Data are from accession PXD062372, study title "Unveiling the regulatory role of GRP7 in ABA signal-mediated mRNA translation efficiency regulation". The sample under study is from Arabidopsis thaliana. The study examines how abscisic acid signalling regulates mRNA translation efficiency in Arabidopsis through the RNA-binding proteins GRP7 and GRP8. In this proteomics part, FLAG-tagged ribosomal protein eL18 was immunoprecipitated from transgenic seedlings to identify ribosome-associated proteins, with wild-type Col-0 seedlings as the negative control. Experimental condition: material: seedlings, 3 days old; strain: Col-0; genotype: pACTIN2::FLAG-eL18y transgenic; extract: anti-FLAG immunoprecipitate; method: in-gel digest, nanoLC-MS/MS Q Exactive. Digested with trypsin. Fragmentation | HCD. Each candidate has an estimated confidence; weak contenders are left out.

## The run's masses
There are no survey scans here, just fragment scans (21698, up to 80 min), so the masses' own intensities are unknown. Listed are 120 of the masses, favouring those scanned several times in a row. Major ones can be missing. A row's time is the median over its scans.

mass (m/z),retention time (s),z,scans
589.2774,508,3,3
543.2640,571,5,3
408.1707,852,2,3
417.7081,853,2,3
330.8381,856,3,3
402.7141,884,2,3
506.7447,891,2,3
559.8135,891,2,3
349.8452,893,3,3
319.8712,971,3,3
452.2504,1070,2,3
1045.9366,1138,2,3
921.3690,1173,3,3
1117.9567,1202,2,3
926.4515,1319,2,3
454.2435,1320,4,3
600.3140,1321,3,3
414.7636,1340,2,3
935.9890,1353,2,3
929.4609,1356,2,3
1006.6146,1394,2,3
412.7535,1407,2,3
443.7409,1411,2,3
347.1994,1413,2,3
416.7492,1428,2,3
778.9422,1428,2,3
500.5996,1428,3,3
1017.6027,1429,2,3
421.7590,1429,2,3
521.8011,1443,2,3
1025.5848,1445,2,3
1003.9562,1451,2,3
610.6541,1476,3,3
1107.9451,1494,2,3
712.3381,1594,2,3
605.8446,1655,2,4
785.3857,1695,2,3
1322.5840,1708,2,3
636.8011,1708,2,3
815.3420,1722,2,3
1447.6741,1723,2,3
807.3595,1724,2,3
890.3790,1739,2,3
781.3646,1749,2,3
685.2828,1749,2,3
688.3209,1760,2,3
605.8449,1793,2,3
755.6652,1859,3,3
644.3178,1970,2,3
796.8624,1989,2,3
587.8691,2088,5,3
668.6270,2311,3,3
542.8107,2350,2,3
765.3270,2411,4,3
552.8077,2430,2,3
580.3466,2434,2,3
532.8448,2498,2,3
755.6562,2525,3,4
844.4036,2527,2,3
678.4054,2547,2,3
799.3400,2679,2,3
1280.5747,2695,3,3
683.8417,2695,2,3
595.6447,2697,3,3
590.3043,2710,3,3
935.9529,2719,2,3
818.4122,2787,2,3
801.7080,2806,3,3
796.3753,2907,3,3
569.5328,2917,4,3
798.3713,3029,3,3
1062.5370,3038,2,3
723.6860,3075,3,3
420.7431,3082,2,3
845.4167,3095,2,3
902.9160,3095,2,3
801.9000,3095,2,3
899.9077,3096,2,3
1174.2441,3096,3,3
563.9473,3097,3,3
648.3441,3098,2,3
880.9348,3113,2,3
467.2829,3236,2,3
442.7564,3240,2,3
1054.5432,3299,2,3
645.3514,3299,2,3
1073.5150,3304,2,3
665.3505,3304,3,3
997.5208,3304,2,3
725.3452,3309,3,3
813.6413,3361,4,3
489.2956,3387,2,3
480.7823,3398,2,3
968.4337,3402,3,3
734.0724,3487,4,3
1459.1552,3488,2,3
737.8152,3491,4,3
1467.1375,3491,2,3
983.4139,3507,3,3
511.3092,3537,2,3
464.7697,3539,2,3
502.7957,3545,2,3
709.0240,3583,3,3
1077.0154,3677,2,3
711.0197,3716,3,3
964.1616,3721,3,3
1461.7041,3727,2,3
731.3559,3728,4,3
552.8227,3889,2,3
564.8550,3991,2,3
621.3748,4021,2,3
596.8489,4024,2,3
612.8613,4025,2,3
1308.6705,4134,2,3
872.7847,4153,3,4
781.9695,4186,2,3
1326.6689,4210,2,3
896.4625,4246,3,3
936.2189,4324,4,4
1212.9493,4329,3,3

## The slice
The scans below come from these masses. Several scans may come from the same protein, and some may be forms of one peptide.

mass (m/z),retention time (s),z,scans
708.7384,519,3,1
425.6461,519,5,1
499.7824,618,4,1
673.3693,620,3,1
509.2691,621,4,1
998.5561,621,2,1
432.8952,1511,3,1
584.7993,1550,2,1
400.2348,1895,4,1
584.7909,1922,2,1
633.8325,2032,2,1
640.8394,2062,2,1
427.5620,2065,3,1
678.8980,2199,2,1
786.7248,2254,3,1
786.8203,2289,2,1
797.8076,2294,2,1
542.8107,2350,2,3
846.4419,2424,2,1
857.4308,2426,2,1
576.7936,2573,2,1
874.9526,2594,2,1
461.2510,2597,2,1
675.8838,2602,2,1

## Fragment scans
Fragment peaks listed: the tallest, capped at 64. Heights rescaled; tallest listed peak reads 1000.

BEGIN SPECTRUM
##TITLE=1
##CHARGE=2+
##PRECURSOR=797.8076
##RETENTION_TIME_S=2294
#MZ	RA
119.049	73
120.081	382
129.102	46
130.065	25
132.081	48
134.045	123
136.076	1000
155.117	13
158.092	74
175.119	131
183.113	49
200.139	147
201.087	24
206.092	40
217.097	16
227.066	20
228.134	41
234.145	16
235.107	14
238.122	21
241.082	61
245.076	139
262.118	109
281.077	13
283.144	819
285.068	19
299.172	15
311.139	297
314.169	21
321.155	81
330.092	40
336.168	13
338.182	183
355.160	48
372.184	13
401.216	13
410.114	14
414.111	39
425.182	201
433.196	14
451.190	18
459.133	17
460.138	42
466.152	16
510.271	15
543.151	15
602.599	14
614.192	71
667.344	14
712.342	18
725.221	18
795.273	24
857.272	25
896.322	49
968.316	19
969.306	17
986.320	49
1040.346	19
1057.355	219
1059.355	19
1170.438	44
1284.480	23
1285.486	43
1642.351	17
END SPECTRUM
Matched peaks: 136.08 [imm. Y], 283.14 [a2], 120.08 [imm. F], 311.14 [b2], 1057.36 [y9], 425.18 [b3], 200.14 [int NI-CO], 134.05 [y1], 262.12 [int FN], 614.19 [y5], 986.32 [y8], 1170.44 [y10], 228.13 [int NI], 414.11 [y3], 857.27 [y7], 201.09 [int AE], 1284.48 [y11], 314.17 [int IAE], 968.32 [y8-H2O], 285.07 [y2], 725.22 [y6-H2O], 543.15 [y4], 299.17 [int NIA], 410.11 [int EEE(na)]
Peptide candidates:
- YFNIAENEAEEED with a sodium ion in place of a proton (+21.982 Da); the site is not settled, probability 90%

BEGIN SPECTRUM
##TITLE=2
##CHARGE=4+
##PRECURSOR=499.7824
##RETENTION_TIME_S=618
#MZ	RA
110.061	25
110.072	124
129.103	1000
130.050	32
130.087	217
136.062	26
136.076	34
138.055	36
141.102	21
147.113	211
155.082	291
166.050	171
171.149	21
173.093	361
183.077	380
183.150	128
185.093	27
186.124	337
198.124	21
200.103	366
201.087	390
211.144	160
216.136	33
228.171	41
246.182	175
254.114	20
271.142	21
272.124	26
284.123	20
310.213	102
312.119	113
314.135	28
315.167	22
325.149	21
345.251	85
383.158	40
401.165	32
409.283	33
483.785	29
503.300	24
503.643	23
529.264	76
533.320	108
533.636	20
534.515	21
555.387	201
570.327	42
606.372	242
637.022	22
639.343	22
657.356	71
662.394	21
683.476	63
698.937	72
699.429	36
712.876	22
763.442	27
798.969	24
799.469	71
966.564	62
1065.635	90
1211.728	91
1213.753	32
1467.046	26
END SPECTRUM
Matched peaks: 129.10 [y1-H2O], 183.08 [b2-NH3], 200.10 [b2], 606.37 [y11²⁺], 130.09 [y1-NH3], 147.11 [y1], 555.39 [y5], 246.18 [y2], 310.21 [int PIV], 1211.73 [y11], 345.25 [y3], 529.26 [int PSESK], 698.94 [y13²⁺], 657.36 [int PSESKK], 683.48 [y6], 228.17 [y2-H2O], 383.16 [b4-NH3], 409.28 [int PIVV], 401.17 [int AEAE], 314.14 [int PSE], 272.12 [int AEA], 798.97 [y15²⁺], 315.17 [int EGK], 271.14 [b3], 254.11 [b3-NH3]
Peptide candidates:
- AQAEAEGKPSESKKPIVVK, probability 99%

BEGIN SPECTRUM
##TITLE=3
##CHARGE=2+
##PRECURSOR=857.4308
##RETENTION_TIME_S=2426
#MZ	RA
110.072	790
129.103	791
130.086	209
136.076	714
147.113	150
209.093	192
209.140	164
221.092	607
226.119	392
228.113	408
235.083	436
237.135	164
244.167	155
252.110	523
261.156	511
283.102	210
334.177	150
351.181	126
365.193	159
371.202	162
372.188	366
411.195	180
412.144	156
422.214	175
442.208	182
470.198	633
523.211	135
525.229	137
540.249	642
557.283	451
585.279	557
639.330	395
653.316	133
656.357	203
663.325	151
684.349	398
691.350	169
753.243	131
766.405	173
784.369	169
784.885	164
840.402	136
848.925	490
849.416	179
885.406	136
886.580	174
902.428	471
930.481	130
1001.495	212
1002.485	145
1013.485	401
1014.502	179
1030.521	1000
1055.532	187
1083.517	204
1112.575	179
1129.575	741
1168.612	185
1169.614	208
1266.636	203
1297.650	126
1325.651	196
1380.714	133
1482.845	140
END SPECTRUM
Matched peaks: 1030.52 [y8], 129.10 [y1-H2O], 110.07 [imm. H], 1129.58 [y9], 136.08 [imm. Y], 540.25 [y4], 221.09 [b2], 585.28 [b5], 252.11 [int NH], 261.16 [y2], 848.93 [prec-NH3²⁺], 557.28 [a5], 1013.49 [y8-NH3], 684.35 [b6], 372.19 [y3-NH3], 130.09 [y1-NH3], 1266.64 [y10], 1325.65 [b11], 1112.58 [y9-NH3], 422.21 [int GLNH], 766.41 [y6], 784.37 [b13²⁺], 209.14 [int HV-CO], 237.14 [int HV], 371.20 [y3-H2O], 365.19 [int LNH], 663.33 [b11²⁺], 147.11 [y1], 334.18 [b3], 523.21 [y4-NH3], 1380.71 [y11], 653.32 [y5], 1297.65 [a11], 351.18 [int NHV]
Peptide candidates:
- YGLNHVTYLIEQNK + a sodium ion in place of a proton (+21.982 Da) (site open), probability 90%

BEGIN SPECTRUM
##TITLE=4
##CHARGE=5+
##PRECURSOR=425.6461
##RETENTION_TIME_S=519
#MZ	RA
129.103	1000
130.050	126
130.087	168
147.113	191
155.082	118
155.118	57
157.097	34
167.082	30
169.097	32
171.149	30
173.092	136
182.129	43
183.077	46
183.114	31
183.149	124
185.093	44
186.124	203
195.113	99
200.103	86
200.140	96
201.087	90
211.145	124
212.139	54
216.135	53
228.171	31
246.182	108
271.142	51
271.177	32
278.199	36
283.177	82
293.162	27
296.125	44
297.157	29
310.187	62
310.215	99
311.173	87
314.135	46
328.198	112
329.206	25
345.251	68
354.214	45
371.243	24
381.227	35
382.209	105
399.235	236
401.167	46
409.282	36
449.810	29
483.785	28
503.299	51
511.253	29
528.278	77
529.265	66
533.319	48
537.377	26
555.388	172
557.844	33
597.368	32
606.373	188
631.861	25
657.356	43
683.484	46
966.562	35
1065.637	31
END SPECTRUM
Against scan 2, the neutral mass is about 128.09 Da heavier. The peaks in common include that scan's y1, y2, y3, y5, y6 and y11²⁺. Moved by the same mass: that scan's b2 to 328.20 (b3 here), b3 to 399.24 (b4 here).
Matched peaks: 129.10 [y1-H2O], 399.24 [b4], 147.11 [y1], 606.37 [y11²⁺], 555.39 [y5], 130.09 [y1-NH3], 328.20 [b3], 246.18 [y2], 382.21 [b4-NH3], 310.22 [int PIV], 200.14 [b2], 311.17 [b3-NH3], 283.18 [int GKP], 528.28 [b5], 345.25 [y3], 529.27 [int PSESK], 310.19 [b3-H2O], 271.14 [int AQA], 683.48 [y6], 314.14 [int PSE], 401.17 [int AEAE], 296.13 [int PSE-H2O], 657.36 [int PSESKK], 182.13 [b2-H2O], 278.20 [y5²⁺], 409.28 [int PIVV], 381.23 [b4-H2O], 557.84 [y10²⁺], 597.37 [y11-H2O²⁺], 183.11 [b2-NH3], 228.17 [y2-H2O], 449.81 [y8²⁺], 511.25 [b5-NH3], 371.24 [a4]
Peptide candidates:
- KAQAEAEGKPSESKKPIVVK, probability 99%

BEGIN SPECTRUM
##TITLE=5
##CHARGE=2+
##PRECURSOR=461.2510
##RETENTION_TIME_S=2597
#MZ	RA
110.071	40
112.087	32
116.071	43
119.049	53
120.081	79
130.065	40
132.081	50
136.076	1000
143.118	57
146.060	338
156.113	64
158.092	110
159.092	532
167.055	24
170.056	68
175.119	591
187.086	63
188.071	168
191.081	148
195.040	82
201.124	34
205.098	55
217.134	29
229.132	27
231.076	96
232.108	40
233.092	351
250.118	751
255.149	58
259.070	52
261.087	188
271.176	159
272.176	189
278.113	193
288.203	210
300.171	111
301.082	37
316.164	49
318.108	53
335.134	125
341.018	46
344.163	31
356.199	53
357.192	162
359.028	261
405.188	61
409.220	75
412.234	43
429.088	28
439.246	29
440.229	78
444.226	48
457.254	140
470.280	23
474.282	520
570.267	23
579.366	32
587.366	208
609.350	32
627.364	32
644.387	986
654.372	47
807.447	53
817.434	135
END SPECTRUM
Matched peaks: 136.08 [imm. Y], 644.39 [y5], 250.12 [a2], 175.12 [y1], 159.09 [imm. W], 474.28 [y3], 288.20 [y2], 587.37 [y4], 278.11 [b2], 272.18 [int IW-CO], 261.09 [b2-NH3], 357.19 [int GIW], 271.18 [y2-NH3], 457.25 [y3-NH3], 335.13 [b3], 300.17 [int IW], 158.09 [y1-NH3], 807.45 [y6], 318.11 [b3-NH3], 627.36 [y5-NH3], 112.09 [imm. R-NH3]
Peptide candidates:
- NYGIWLR, probability 99%

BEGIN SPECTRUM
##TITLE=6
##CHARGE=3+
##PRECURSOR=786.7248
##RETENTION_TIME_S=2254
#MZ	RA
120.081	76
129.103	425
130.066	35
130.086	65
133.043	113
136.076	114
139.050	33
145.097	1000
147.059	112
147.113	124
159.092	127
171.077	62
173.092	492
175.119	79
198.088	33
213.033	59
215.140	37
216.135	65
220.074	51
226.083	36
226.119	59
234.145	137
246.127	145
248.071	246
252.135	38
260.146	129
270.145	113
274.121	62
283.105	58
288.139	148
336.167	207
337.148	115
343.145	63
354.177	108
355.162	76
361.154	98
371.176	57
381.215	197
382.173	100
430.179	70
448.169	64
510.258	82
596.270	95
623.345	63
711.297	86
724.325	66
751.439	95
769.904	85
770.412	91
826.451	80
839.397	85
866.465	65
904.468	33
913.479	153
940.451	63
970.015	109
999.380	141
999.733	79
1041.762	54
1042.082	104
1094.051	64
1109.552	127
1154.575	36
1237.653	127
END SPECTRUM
Matched peaks: 145.10 [a2], 173.09 [b2], 129.10 [y1-H2O], 248.07 [int SC(cam)], 381.22 [y3], 913.48 [y15²⁺], 288.14 [int LC(pam)], 246.13 [int C(cam)L-CO], 234.15 [y2], 260.15 [int LC(pam)-CO], 1109.55 [y9], 1237.65 [y10], 147.11 [y1], 133.04 [imm. C(cam)], 970.02 [y16²⁺], 361.15 [int SC(cam)L], 751.44 [y6], 770.41 [y13²⁺ iso1], 769.90 [y13²⁺], 510.26 [y4], 826.45 [y14²⁺], 120.08 [imm. F], 130.09 [y1-NH3], 866.47 [y7], 216.14 [y2-H2O], 448.17 [int C(cam)LC(pam)], 623.35 [y5], 343.15 [int SC(cam)L-H2O], 274.12 [int C(cam)L], 220.07 [int SC(cam)-CO], 215.14 [int LT], 904.47 [y15-H2O²⁺]
Peptide candidates:
- TASC(cam)LC(pam)LTTVKNEDKLEFSK, probability 90%

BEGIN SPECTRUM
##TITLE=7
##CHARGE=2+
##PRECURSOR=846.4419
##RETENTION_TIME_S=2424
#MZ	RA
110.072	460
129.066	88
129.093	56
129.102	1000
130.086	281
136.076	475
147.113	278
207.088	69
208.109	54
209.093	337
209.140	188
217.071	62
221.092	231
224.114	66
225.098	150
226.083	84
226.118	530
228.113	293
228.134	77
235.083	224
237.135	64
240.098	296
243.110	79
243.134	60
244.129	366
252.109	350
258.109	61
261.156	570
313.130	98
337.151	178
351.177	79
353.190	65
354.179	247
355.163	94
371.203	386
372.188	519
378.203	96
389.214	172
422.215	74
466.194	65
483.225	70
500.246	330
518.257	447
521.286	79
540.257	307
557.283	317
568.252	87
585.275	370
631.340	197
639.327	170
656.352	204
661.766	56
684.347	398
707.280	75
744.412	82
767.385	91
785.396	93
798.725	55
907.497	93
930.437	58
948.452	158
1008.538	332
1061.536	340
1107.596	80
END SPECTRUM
Relative to scan 3, the neutral mass is about 21.98 Da lighter. Shared peaks include that scan's b2, b5, b6, y1 and y2. Shifted by that mass: that scan's y5 to 631.34, y8 to 1008.54, y9 to 1107.60.
Matched peaks: 129.10 [y1-H2O], 261.16 [y2], 372.19 [y3-NH3], 136.08 [imm. Y], 110.07 [imm. H], 518.26 [y4], 684.35 [b6], 371.20 [y3-H2O], 585.28 [b5], 244.13 [y2-NH3], 252.11 [int NH], 1061.54 [b9], 1008.54 [y8], 500.25 [y4-H2O], 557.28 [a5], 240.10 [int EQ-H2O], 130.09 [y1-NH3], 147.11 [y1], 221.09 [b2], 656.35 [a6], 631.34 [y5], 209.14 [int HV-CO], 389.21 [y3], 948.45 [b8], 378.20 [int TYL], 785.40 [b7], 907.50 [y7], 767.39 [b7-H2O], 568.25 [b5-NH3], 1107.60 [y9], 243.11 [int QN], 351.18 [int NHV], 228.13 [int LN], 422.22 [int GLNH], 224.11 [int NH-CO], 237.14 [int HV], 258.11 [int EQ], 243.13 [int IE], 930.44 [b8-H2O]
Peptide candidates:
- YGLNHVTYLIEQNK, probability 99%

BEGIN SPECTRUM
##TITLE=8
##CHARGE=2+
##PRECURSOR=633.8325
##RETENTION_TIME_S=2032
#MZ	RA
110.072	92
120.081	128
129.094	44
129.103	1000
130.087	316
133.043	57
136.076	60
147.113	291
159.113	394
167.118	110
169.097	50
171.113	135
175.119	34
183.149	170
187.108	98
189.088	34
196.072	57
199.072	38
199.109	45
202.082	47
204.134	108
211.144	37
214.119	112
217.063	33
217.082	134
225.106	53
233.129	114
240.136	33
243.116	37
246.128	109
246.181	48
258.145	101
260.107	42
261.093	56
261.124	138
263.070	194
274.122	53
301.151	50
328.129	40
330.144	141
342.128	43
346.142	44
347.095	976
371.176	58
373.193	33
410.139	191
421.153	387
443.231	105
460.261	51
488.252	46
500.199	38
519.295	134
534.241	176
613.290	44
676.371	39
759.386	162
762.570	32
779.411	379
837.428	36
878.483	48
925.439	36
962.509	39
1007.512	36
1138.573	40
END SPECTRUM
Matched peaks: 129.10 [y1-H2O], 779.41 [y6], 130.09 [y1-NH3], 147.11 [y1], 519.30 [y4], 136.08 [imm. Y], 371.18 [b3-H2O], 133.04 [imm. C(cam)], 460.26 [a4], 246.18 [y2], 878.48 [y7], 488.25 [b4], 1138.57 [y9], 243.12 [b2-NH3], 1007.51 [y8]
Peptide candidates:
- KMEVPYC(cam)IVK, probability 99%

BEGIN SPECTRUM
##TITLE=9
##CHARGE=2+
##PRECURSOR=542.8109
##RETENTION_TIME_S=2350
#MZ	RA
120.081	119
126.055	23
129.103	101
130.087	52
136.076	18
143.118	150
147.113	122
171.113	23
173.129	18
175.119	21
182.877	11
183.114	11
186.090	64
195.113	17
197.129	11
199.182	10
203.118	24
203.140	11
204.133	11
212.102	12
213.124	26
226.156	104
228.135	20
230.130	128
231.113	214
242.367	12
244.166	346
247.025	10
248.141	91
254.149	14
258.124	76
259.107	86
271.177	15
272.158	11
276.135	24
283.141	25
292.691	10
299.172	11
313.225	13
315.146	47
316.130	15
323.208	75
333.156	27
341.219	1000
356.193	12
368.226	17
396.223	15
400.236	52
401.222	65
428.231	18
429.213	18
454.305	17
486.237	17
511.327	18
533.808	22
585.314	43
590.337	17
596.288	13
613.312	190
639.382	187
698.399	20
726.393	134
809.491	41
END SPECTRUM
Matched peaks: 341.22 [y3], 244.17 [y2], 613.31 [b7-H2O], 639.38 [y7], 143.12 [int GI-CO], 726.39 [b8-H2O], 147.11 [y1], 120.08 [imm. F], 226.16 [y2-H2O], 129.10 [y1-H2O], 248.14 [a2], 259.11 [b2-NH3], 258.12 [b2-H2O], 323.21 [y3-H2O], 130.09 [y1-NH3], 315.15 [b3-H2O], 809.49 [y9], 333.16 [b3], 276.14 [b2], 171.11 [int GI], 533.81 [prec-H2O²⁺], 228.14 [int GIG], 429.21 [b4-NH3], 428.23 [b4-H2O], 195.11 [int PP], 368.23 [y8-NH3²⁺], 486.24 [b5-NH3], 454.31 [y4], 316.13 [b3-NH3], 299.17 [int IGGA]
Peptide candidates:
- QFGIGGALPPK, probability 99%

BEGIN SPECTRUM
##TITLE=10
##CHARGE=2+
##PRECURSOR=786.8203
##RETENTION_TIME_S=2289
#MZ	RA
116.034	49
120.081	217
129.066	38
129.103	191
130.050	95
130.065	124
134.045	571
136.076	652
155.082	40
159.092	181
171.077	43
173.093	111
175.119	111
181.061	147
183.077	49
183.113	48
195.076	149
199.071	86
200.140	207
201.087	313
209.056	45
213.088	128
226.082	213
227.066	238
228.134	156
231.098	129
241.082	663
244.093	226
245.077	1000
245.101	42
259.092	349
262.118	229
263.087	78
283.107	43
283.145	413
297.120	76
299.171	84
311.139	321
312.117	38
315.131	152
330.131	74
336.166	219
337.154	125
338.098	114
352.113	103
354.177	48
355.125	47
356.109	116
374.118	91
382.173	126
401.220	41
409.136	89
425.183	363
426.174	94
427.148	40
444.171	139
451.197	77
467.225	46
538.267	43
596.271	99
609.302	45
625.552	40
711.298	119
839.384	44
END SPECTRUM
Against scan 1, the neutral mass is about 21.97 Da lighter. Recurring here: that scan's b2, b3 and y1. Moved by the same mass: scan 1's y2 to 263.09.
Matched peaks: 245.08 [y2-H2O], 136.08 [imm. Y], 134.05 [y1], 283.15 [a2], 425.18 [b3], 311.14 [b2], 120.08 [imm. F], 315.13 [int AEN], 444.17 [int AENE], 374.12 [y3-H2O], 299.17 [int NIA], 263.09 [y2], 297.12 [int AEN-H2O], 330.13 [int EAE], 116.03 [y1-H2O], 609.30 [b5], 538.27 [b4], 312.12 [int EAE-H2O]
Peptide candidates:
- YFNIAENEAEEED, probability 99%

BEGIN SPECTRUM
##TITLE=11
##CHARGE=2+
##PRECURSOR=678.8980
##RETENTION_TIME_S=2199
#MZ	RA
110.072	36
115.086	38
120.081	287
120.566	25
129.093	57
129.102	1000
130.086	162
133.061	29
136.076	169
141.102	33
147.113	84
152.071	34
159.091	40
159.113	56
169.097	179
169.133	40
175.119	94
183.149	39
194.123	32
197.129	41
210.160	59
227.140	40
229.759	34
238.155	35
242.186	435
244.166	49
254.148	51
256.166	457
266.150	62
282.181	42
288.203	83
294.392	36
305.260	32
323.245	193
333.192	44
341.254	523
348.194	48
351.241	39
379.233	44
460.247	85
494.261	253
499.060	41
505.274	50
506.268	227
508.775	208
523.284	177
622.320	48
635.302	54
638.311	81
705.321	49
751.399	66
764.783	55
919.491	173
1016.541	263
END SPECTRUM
Matched peaks: 129.10 [y1-H2O], 341.25 [b3], 242.19 [b2], 120.08 [imm. F], 1016.54 [y9], 494.26 [int PPALN(deam)], 508.78 [y9²⁺], 323.25 [b3-H2O], 169.10 [int PA], 523.28 [y4], 919.49 [y8], 130.09 [y1-NH3], 460.25 [y8²⁺], 147.11 [y1], 638.31 [y5], 751.40 [y6], 266.15 [int PPA], 505.27 [y4-H2O], 622.32 [int PPALN(deam)Q], 379.23 [int PPAL], 282.18 [int PAL], 197.13 [int VP], 169.13 [int VP-CO], 351.24 [b7-H2O²⁺], 141.10 [int PA-CO]
Peptide candidates:
- LKVPPALN(deam)QFTK, probability 99%

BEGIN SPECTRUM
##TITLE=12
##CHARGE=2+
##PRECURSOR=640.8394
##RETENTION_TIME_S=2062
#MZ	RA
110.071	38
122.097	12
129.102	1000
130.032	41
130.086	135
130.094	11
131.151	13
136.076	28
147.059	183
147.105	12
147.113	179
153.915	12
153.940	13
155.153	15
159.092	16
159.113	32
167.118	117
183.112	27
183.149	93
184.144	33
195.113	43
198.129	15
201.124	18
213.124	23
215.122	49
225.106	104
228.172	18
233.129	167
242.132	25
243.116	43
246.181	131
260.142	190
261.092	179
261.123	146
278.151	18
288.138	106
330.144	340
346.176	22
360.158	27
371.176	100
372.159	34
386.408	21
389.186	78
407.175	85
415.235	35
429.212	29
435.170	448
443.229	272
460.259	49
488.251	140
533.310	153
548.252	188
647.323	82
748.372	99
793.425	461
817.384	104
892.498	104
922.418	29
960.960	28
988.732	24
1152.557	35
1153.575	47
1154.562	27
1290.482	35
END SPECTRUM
Compared with scan 8, this peptide measures about 14.01 Da heavier. Recurring here: that scan's b4, y1 and y2. Shifted by that mass: scan 8's y4 to 533.31, y6 to 793.43, y7 to 892.50.
Matched peaks: 129.10 [y1-H2O], 793.43 [y6], 435.17 [int PYC(pam)], 260.14 [b2], 548.25 [int PYC(pam)I], 147.11 [y1], 533.31 [y4], 488.25 [b4], 130.09 [y1-NH3], 246.18 [y2], 892.50 [y7], 371.18 [b3-H2O], 748.37 [b6], 647.32 [int PYC(pam)IV], 389.19 [b3], 460.26 [a4], 243.12 [b2-NH3], 372.16 [b3-NH3], 922.42 [b7], 136.08 [imm. Y], 360.16 [int MEV], 242.13 [b2-H2O], 228.17 [y2-H2O]
Peptide candidates:
- KMEVPYC(pam)IVK, probability 90%

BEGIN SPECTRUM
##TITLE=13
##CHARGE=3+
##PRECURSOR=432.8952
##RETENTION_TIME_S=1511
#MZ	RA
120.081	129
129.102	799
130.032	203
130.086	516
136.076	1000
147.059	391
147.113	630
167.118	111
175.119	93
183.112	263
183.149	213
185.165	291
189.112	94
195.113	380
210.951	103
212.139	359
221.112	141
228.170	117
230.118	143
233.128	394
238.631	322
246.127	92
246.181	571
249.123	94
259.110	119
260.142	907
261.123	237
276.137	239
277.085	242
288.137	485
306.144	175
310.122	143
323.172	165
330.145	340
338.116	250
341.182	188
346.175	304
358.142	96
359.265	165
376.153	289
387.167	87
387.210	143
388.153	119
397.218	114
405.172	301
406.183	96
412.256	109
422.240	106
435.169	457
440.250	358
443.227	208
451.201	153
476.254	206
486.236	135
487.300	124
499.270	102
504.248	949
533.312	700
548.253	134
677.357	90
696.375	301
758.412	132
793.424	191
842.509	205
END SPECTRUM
Compared with scan 12, this peptide measures about 16.00 Da heavier. Recurring here: that scan's y1, y2, y4 and y6. Shifted by that mass: that scan's b2 to 276.14, b4 to 504.25.
Matched peaks: 136.08 [imm. Y], 504.25 [b4], 129.10 [y1-H2O], 533.31 [y4], 147.11 [y1], 246.18 [y2], 130.09 [y1-NH3], 435.17 [int PYC(pam)], 212.14 [b2-CH4SO], 440.25 [b4-CH4SO], 696.38 [y5], 376.15 [int M(ox)EV], 276.14 [b2], 476.25 [a4], 793.42 [y6], 341.18 [y8³⁺], 359.27 [y3], 451.20 [int YC(pam)I], 486.24 [b4-H2O], 548.25 [int PYC(pam)I], 388.15 [b3-NH3], 259.11 [b2-NH3], 228.17 [y2-H2O], 397.22 [y6²⁺], 358.14 [int M(ox)EV-H2O], 387.17 [b3-H2O]
Peptide candidates:
- KM(ox)EVPYC(pam)IVK, probability 90%

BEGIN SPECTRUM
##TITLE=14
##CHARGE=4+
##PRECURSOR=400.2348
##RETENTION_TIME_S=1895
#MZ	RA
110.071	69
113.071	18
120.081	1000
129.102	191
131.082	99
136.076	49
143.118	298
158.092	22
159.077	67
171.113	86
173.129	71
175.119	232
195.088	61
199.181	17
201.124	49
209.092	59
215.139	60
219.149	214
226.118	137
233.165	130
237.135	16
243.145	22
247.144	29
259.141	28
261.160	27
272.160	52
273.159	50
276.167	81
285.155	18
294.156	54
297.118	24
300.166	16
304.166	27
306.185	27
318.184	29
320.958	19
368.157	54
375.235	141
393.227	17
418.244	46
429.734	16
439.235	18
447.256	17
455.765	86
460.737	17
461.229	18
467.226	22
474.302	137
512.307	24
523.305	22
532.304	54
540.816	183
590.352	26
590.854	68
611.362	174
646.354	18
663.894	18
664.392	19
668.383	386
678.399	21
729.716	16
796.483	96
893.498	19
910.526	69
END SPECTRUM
Matched peaks: 120.08 [imm. F], 668.38 [y6], 143.12 [int GL-CO], 175.12 [y1], 219.15 [int FV-CO], 540.82 [y10²⁺], 611.36 [y5], 375.24 [y3], 474.30 [y4], 233.17 [int LF-CO], 131.08 [a2], 796.48 [y7], 455.77 [y8²⁺], 171.11 [int GL], 276.17 [y2], 173.13 [int VT-CO], 110.07 [imm. H], 910.53 [y8], 159.08 [b2], 195.09 [int GH], 294.16 [int GHV], 532.30 [y10-NH3²⁺], 272.16 [b3], 201.12 [int VT], 247.14 [int FV], 259.14 [y2-NH3], 306.19 [y5²⁺], 304.17 [int FVG], 261.16 [int LF], 590.35 [y11²⁺], 512.31 [y9²⁺], 243.15 [int NK], 158.09 [y1-NH3], 893.50 [y8-NH3], 285.16 [int GLN], 447.26 [y8-NH3²⁺], 393.23 [int GHVV], 300.17 [int NKG], 237.14 [int HV]
Peptide candidates:
- TGLFVGLNKGHVVTR, probability 99%

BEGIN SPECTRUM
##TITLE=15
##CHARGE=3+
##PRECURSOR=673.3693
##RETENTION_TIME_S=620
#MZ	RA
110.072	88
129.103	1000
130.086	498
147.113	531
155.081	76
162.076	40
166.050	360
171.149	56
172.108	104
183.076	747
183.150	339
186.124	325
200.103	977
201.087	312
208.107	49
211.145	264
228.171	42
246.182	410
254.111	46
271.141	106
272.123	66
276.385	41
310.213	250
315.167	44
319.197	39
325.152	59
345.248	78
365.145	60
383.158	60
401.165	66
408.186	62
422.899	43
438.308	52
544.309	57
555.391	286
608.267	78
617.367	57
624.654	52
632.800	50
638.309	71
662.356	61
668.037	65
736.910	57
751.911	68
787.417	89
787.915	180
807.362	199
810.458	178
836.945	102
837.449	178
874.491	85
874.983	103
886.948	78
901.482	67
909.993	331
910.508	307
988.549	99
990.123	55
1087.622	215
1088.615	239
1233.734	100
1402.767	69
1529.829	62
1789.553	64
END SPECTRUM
Matched peaks: 129.10 [y1-H2O], 200.10 [b2], 183.08 [b2-NH3], 147.11 [y1], 130.09 [y1-NH3], 246.18 [y2], 183.15 [int PI-CO], 909.99 [y17²⁺], 186.12 [int GK], 201.09 [int AE], 555.39 [y5], 211.15 [int PI], 310.21 [int PIV], 271.14 [b3], 172.11 [a2], 1233.73 [y11], 874.49 [y16²⁺], 345.25 [y3], 886.95 [b17²⁺], 901.48 [y17-NH3²⁺], 272.12 [int AEA], 383.16 [b4-NH3], 617.37 [y11²⁺], 438.31 [int KPIV], 254.11 [b3-NH3], 315.17 [int EGK], 228.17 [y2-H2O]
Peptide candidates:
- AQAEAEGKPSESKKPIVVK with a sodium ion in place of a proton (+21.982 Da); the site is not settled, probability 40%

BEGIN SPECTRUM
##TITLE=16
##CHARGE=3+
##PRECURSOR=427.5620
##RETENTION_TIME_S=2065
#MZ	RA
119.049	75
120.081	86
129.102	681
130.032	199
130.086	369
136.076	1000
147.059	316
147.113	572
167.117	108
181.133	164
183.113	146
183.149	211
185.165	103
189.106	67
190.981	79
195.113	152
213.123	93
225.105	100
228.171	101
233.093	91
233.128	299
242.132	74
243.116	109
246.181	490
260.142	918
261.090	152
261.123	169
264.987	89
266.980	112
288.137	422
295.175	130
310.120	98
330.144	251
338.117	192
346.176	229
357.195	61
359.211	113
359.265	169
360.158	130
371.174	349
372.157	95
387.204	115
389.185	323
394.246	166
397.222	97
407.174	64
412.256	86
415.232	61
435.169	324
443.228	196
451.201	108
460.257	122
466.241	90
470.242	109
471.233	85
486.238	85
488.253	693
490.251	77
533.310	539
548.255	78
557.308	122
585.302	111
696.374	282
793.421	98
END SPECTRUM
The same neutral mass as scan 12, at another charge and at about the same time. Recurring here: that scan's b2, b3, b4, y1, y2, y4 and y6.
Matched peaks: 136.08 [imm. Y], 260.14 [b2], 488.25 [b4], 129.10 [y1-H2O], 147.11 [y1], 533.31 [y4], 246.18 [y2], 288.14 [int C(pam)I], 130.09 [y1-NH3], 371.17 [b3-H2O], 435.17 [int PYC(pam)], 389.19 [b3], 233.13 [int PY-CO], 696.37 [y5], 338.12 [int YC(pam)], 359.27 [y3], 261.12 [int PY], 261.09 [int ME], 360.16 [int MEV], 460.26 [a4], 557.31 [a5], 387.20 [int C(pam)IV], 585.30 [b5], 470.24 [b4-H2O], 243.12 [b2-NH3], 451.20 [int YC(pam)I], 228.17 [y2-H2O], 793.42 [y6], 310.12 [int YC(pam)-CO], 372.16 [b3-NH3], 233.09 [int ME-CO], 548.26 [int PYC(pam)I], 242.13 [b2-H2O]
Peptide candidates:
- KMEVPYC(pam)IVK, probability 90%

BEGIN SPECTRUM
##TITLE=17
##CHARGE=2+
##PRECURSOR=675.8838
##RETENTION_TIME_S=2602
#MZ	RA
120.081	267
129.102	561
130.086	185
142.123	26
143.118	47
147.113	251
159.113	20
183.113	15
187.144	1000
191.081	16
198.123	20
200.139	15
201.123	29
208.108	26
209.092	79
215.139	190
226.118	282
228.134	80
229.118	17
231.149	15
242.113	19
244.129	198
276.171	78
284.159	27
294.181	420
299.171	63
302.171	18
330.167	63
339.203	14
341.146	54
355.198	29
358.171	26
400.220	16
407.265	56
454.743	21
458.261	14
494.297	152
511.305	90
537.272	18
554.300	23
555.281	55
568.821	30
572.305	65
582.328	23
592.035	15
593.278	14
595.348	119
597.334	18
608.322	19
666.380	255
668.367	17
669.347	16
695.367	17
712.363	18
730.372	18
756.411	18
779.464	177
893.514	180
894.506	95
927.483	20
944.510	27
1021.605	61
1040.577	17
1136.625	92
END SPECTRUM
Matched peaks: 187.14 [a2], 129.10 [y1-H2O], 294.18 [y2], 120.08 [imm. F], 666.38 [y6], 147.11 [y1], 244.13 [int DK], 215.14 [b2], 130.09 [y1-NH3], 893.51 [y8], 779.46 [y7], 494.30 [y4], 595.35 [y5], 1136.63 [y10], 511.31 [y9²⁺], 228.13 [int NL], 276.17 [y2-H2O], 572.31 [b5], 330.17 [b3], 299.17 [int NLA], 1021.61 [y9], 407.27 [y3], 555.28 [b5-NH3], 568.82 [y10²⁺], 201.12 [int SL], 944.51 [b9], 358.17 [int DKN], 554.30 [b5-H2O], 927.48 [b9-NH3], 302.17 [a3], 1040.58 [b10-NH3], 668.37 [b6-NH3], 229.12 [int LD], 400.22 [int NLAT], 200.14 [int NL-CO], 183.11 [int SL-H2O], 458.26 [b4]
Peptide candidates:
- TLDKNLATSLFK, probability 99%

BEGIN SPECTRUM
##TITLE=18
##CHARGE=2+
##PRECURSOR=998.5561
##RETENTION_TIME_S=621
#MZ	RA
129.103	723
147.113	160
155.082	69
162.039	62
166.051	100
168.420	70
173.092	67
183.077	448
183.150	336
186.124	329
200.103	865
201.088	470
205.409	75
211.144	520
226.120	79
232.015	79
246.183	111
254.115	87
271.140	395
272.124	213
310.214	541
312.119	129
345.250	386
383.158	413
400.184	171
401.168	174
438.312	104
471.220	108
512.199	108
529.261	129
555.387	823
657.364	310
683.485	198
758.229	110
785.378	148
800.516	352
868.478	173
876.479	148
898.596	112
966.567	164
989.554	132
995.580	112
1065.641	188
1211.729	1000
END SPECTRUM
The same neutral mass as scan 2, at another charge and at about the same time. Recurring here: scan 2's b2, b3, y1, y2, y3, y5, y6 and y11.
Matched peaks: 1211.73 [y11], 200.10 [b2], 555.39 [y5], 129.10 [y1-H2O], 310.21 [int PIV], 211.14 [int PI], 201.09 [int AE], 183.08 [b2-NH3], 383.16 [b4-NH3], 271.14 [b3], 345.25 [y3], 183.15 [int PI-CO], 186.12 [int GK], 272.12 [int AEA], 683.49 [y6], 401.17 [int AEAE], 400.18 [b4], 147.11 [y1], 785.38 [b8], 989.55 [prec-H2O²⁺], 529.26 [int PSESK], 246.18 [y2], 471.22 [b5], 254.12 [b3-NH3], 173.09 [int AE-CO]
Peptide candidates:
- AQAEAEGKPSESKKPIVVK, probability 99%

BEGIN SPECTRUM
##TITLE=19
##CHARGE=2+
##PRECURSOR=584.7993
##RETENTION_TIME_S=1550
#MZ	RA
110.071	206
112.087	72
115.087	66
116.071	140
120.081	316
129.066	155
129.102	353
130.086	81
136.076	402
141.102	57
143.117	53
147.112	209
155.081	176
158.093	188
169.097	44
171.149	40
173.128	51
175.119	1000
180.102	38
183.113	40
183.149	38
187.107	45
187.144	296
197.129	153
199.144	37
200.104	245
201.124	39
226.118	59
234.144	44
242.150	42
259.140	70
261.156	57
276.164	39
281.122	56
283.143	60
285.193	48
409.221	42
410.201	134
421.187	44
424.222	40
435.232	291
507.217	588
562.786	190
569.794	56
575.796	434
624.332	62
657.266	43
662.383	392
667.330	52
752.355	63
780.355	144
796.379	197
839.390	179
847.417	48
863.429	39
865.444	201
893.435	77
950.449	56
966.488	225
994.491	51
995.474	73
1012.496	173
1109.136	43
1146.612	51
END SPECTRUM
Matched peaks: 175.12 [y1], 507.22 [b6], 575.80 [prec-H2O²⁺], 662.38 [y6], 200.10 [b3], 966.49 [a11], 865.44 [a10], 158.09 [y1-NH3], 839.39 [y8-NH3], 129.07 [b2], 780.36 [b9], 893.44 [b10], 112.09 [imm. R-NH3], 259.14 [y2-NH3], 752.36 [a9], 994.49 [b11], 242.15 [int GAL], 276.16 [y2]
Peptide candidates:
- AGALGDSVSITR and a sodium ion in place of a proton (+21.982 Da), position not fixed by the fragments, probability 90%

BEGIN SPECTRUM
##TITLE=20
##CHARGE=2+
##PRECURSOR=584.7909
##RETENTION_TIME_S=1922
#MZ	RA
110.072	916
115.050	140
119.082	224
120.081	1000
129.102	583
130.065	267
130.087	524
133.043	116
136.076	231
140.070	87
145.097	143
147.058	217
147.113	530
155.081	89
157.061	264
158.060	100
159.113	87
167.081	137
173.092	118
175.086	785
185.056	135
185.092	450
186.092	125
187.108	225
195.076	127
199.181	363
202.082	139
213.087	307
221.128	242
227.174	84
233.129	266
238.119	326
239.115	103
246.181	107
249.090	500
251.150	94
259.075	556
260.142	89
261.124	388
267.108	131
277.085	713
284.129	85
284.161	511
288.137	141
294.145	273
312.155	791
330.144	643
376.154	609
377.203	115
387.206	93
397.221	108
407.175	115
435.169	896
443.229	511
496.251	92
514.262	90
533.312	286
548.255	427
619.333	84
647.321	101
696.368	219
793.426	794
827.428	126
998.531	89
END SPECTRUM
Compared with scan 13, the neutral mass is about 128.10 Da lighter. The peaks in common include scan 13's y1, y2, y4, y5, y6 and y6²⁺. Shifted by that mass: that scan's b4 to 376.15 (b3 here).
Matched peaks: 435.17 [int PYC(pam)], 793.43 [y6], 312.16 [b3-CH4SO], 277.09 [b2], 376.15 [b3], 129.10 [y1-H2O], 259.08 [b2-H2O], 147.11 [y1], 130.09 [y1-NH3], 249.09 [a2], 548.26 [int PYC(pam)I], 213.09 [b2-CH4SO], 533.31 [y4], 136.08 [imm. Y], 696.37 [y5], 397.22 [y6²⁺], 246.18 [y2], 647.32 [int PYC(pam)IV], 387.21 [int C(pam)IV]
Peptide candidates:
- M(ox)EVPYC(pam)IVK, probability 75%

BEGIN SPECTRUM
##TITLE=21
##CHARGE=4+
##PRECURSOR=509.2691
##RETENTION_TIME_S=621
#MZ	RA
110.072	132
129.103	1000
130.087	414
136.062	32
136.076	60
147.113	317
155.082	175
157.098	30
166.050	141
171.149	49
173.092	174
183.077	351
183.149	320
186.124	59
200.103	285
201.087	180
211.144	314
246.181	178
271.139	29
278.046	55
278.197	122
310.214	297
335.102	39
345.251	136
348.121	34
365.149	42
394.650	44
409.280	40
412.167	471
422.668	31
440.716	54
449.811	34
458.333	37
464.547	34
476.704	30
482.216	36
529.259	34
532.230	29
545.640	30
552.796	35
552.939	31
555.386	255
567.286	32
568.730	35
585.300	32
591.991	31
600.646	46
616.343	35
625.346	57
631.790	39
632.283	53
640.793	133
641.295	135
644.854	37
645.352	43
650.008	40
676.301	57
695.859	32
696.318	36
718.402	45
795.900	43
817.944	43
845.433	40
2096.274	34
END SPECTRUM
Against scan 2, this peptide measures about 37.95 Da heavier. Recurring here: scan 2's b2, b3, y1, y2, y3 and y5. Moved by the same mass, divided by the ion's charge: scan 2's y15²⁺ to 817.94.
Matched peaks: 129.10 [y1-H2O], 412.17 [b8²⁺], 130.09 [y1-NH3], 183.08 [b2-NH3], 147.11 [y1], 310.21 [int PIV], 200.10 [b2], 555.39 [y5], 246.18 [y2], 345.25 [y3], 278.20 [y5²⁺], 676.30 [b13²⁺], 817.94 [y15²⁺], 409.28 [int PIVV], 458.33 [y4], 568.73 [b11²⁺], 529.26 [int PSESK], 449.81 [y8²⁺], 271.14 [b3]
Peptide candidates:
- AQAEAEGKPSESKKPIVVK plus a calcium ion in place of two protons (+37.947 Da), site not determined, probability 90%

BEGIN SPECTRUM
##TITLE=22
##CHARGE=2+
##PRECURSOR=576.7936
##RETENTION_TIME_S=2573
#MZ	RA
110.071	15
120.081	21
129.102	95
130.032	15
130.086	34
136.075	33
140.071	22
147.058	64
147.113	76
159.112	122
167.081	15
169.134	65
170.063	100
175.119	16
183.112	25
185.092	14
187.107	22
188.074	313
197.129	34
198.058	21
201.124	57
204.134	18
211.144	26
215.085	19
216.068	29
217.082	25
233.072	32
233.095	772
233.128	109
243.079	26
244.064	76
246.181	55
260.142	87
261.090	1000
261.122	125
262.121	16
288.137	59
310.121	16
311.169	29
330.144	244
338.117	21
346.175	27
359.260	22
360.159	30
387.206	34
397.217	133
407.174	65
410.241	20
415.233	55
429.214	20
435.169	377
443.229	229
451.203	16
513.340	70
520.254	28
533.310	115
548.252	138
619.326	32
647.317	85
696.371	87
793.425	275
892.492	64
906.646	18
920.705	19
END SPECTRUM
Compared with scan 16, the neutral mass is about 128.09 Da lighter. The peaks in common include scan 16's y1, y2, y3, y4, y5 and y6. Moved by the same mass: scan 16's b3 to 261.09 (b2 here), b4 to 360.16 (b3 here).
Matched peaks: 261.09 [b2], 233.10 [a2], 435.17 [int PYC(pam)], 793.43 [y6], 548.25 [int PYC(pam)I], 397.22 [y6²⁺], 261.12 [int PY], 533.31 [y4], 233.13 [int PY-CO], 129.10 [y1-H2O], 696.37 [y5], 260.14 [int C(pam)I-CO], 647.32 [int PYC(pam)IV], 147.11 [y1], 169.13 [int VP-CO], 892.49 [y7], 288.14 [int C(pam)I], 246.18 [y2], 387.21 [int C(pam)IV], 130.09 [y1-NH3], 197.13 [int VP], 136.08 [imm. Y], 360.16 [b3], 243.08 [b2-H2O], 359.26 [y3], 338.12 [int YC(pam)], 451.20 [int YC(pam)I], 310.12 [int YC(pam)-CO]
Peptide candidates:
- MEVPYC(pam)IVK, probability 90%

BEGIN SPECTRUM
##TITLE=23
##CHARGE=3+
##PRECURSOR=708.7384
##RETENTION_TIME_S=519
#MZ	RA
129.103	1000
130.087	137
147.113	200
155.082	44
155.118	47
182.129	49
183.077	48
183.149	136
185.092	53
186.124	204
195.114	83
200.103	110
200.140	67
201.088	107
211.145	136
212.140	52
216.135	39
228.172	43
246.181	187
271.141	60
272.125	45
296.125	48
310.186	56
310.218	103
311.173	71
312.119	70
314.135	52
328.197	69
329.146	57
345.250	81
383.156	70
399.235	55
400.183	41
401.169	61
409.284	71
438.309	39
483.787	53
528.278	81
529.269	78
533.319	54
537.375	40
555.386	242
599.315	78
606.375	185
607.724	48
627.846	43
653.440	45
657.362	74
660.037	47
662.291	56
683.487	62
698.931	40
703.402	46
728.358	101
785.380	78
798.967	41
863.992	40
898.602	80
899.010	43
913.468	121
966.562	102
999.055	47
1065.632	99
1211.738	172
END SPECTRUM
Same neutral mass as scan 4, in a different charge state and at about the same time. Recurring here: scan 4's b4, b5, y1, y2, y3, y5, y6 and y11²⁺.
Matched peaks: 129.10 [y1-H2O], 555.39 [y5], 147.11 [y1], 246.18 [y2], 606.38 [y11²⁺], 1211.74 [y11], 130.09 [y1-NH3], 913.47 [b9], 728.36 [b7], 528.28 [b5], 345.25 [y3], 898.60 [y8], 599.32 [b6], 785.38 [b8], 657.36 [int PSESKK], 311.17 [b3-NH3], 409.28 [int PIVV], 328.20 [b3], 200.14 [b2], 683.49 [y6], 401.17 [int AEAE], 271.14 [int AQA], 329.15 [int QAE], 310.19 [b3-H2O], 399.24 [b4], 314.14 [int PSE], 182.13 [b2-H2O], 296.13 [int PSE-H2O], 272.13 [int AEA], 899.01 [y17²⁺], 228.17 [y2-H2O], 798.97 [y15²⁺], 400.18 [int AQAE], 698.93 [y13²⁺], 438.31 [int KPIV]
Peptide candidates:
- KAQAEAEGKPSESKKPIVVK, probability 99%

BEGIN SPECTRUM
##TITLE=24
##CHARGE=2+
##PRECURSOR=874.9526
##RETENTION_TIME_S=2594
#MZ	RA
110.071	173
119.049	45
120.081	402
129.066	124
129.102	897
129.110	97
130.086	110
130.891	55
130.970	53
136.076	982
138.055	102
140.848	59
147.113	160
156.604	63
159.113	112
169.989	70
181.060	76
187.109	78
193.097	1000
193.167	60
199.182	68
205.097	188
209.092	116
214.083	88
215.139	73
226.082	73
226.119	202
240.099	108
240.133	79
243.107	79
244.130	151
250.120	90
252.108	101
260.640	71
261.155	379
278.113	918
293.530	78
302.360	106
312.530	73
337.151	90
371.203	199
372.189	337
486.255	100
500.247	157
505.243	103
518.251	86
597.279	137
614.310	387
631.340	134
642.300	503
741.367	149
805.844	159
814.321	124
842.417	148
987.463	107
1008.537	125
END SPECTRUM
Against scan 7, this peptide measures about 57.02 Da heavier. Recurring here: scan 7's y1, y2, y5 and y8. Shifted by that mass: scan 7's b2 to 278.11, b5 to 642.30, b6 to 741.37, b7 to 842.42.
Matched peaks: 193.10 [a1], 136.08 [imm. Y], 278.11 [b2], 129.10 [y1-H2O], 642.30 [b5], 614.31 [y5-NH3], 261.16 [y2], 372.19 [y3-NH3], 371.20 [y3-H2O], 110.07 [imm. H], 147.11 [y1], 500.25 [y4-H2O], 244.13 [y2-NH3], 741.37 [b6], 842.42 [b7], 631.34 [y5], 1008.54 [y8], 130.09 [y1-NH3], 987.46 [b8-H2O], 505.24 [b4], 252.11 [int NH], 250.12 [a2], 243.11 [int QN]
Peptide candidates:
- (cam)-YGLNHVTYLIEQNK, probability 75%

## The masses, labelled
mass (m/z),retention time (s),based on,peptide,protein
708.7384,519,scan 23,KAQAEAEGKPSESKKPIVVK,RPL7AA
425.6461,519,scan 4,KAQAEAEGKPSESKKPIVVK,RPL7AA
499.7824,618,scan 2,AQAEAEGKPSESKKPIVVK,RPL7AA
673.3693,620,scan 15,"AQAEAEGKPSESKKPIVVK and a sodium ion in place of a proton (+21.982 Da), position not fixed by the fragments (only a guess)","RPL7AA, if the peptide is right"
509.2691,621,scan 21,AQAEAEGKPSESKKPIVVK with a calcium ion in place of two protons (+37.947 Da); the site is not settled,RPL7AA
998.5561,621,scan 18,AQAEAEGKPSESKKPIVVK,RPL7AA
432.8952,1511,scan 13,KM(ox)EVPYC(pam)IVK,RPL7AA (or a close relative)
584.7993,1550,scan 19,"AGALGDSVSITR plus a sodium ion in place of a proton (+21.982 Da), site not determined",RPL22C
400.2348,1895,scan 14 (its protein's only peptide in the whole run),TGLFVGLNKGHVVTR,RPL36B (or a close relative) (rests on one peptide)
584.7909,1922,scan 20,M(ox)EVPYC(pam)IVK (uncertain),"RPL7AA (or a close relative), if the peptide is right"
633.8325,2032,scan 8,KMEVPYC(cam)IVK,RPL7AA (or a close relative)
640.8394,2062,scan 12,KMEVPYC(pam)IVK,RPL7AA (or a close relative)
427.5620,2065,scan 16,KMEVPYC(pam)IVK,RPL7AA (or a close relative)
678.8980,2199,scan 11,LKVPPALN(deam)QFTK,RPL7AA (or a close relative)
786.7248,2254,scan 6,TASC(cam)LC(pam)LTTVKNEDKLEFSK,RPL7AA
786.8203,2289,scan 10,YFNIAENEAEEED,RPL22C
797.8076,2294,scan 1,"YFNIAENEAEEED, carrying a sodium ion in place of a proton (+21.982 Da) at an undetermined site",RPL22C
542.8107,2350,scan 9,QFGIGGALPPK,RPL7AA (or a close relative)
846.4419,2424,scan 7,YGLNHVTYLIEQNK,RPL7AA (or a close relative)
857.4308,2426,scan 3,"YGLNHVTYLIEQNK, carrying a sodium ion in place of a proton (+21.982 Da) at an undetermined site",RPL7AA (or a close relative)
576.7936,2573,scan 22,MEVPYC(pam)IVK,RPL7AA (or a close relative)
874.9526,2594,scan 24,(cam)-YGLNHVTYLIEQNK (uncertain),"RPL7AA (or a close relative), if the peptide is right"
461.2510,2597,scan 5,NYGIWLR,RPL18AC
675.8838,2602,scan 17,TLDKNLATSLFK,RPL7AA (or a close relative)

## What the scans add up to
- Scans 1, 10 and 19: 2 peptides of Large ribosomal subunit protein eL22y (RPL22C, Q9FE58). These scans cover residues 50-61 and 112-124 of its 124 residues.
- Scans 2, 3, 4, 6, 7, 8, 9, 11, 12, 13, 16, 17, 18, 21, 22 and 23: 9 peptides of Large ribosomal subunit protein eL8z (RPL7AA, P49692). These scans cover residues 30-40, 66-89, 109-142, 167-176 and 189-208 of its 257 residues. 6 of the peptides could also come from a close relative. Scans 15, 20 and 24 may belong here too.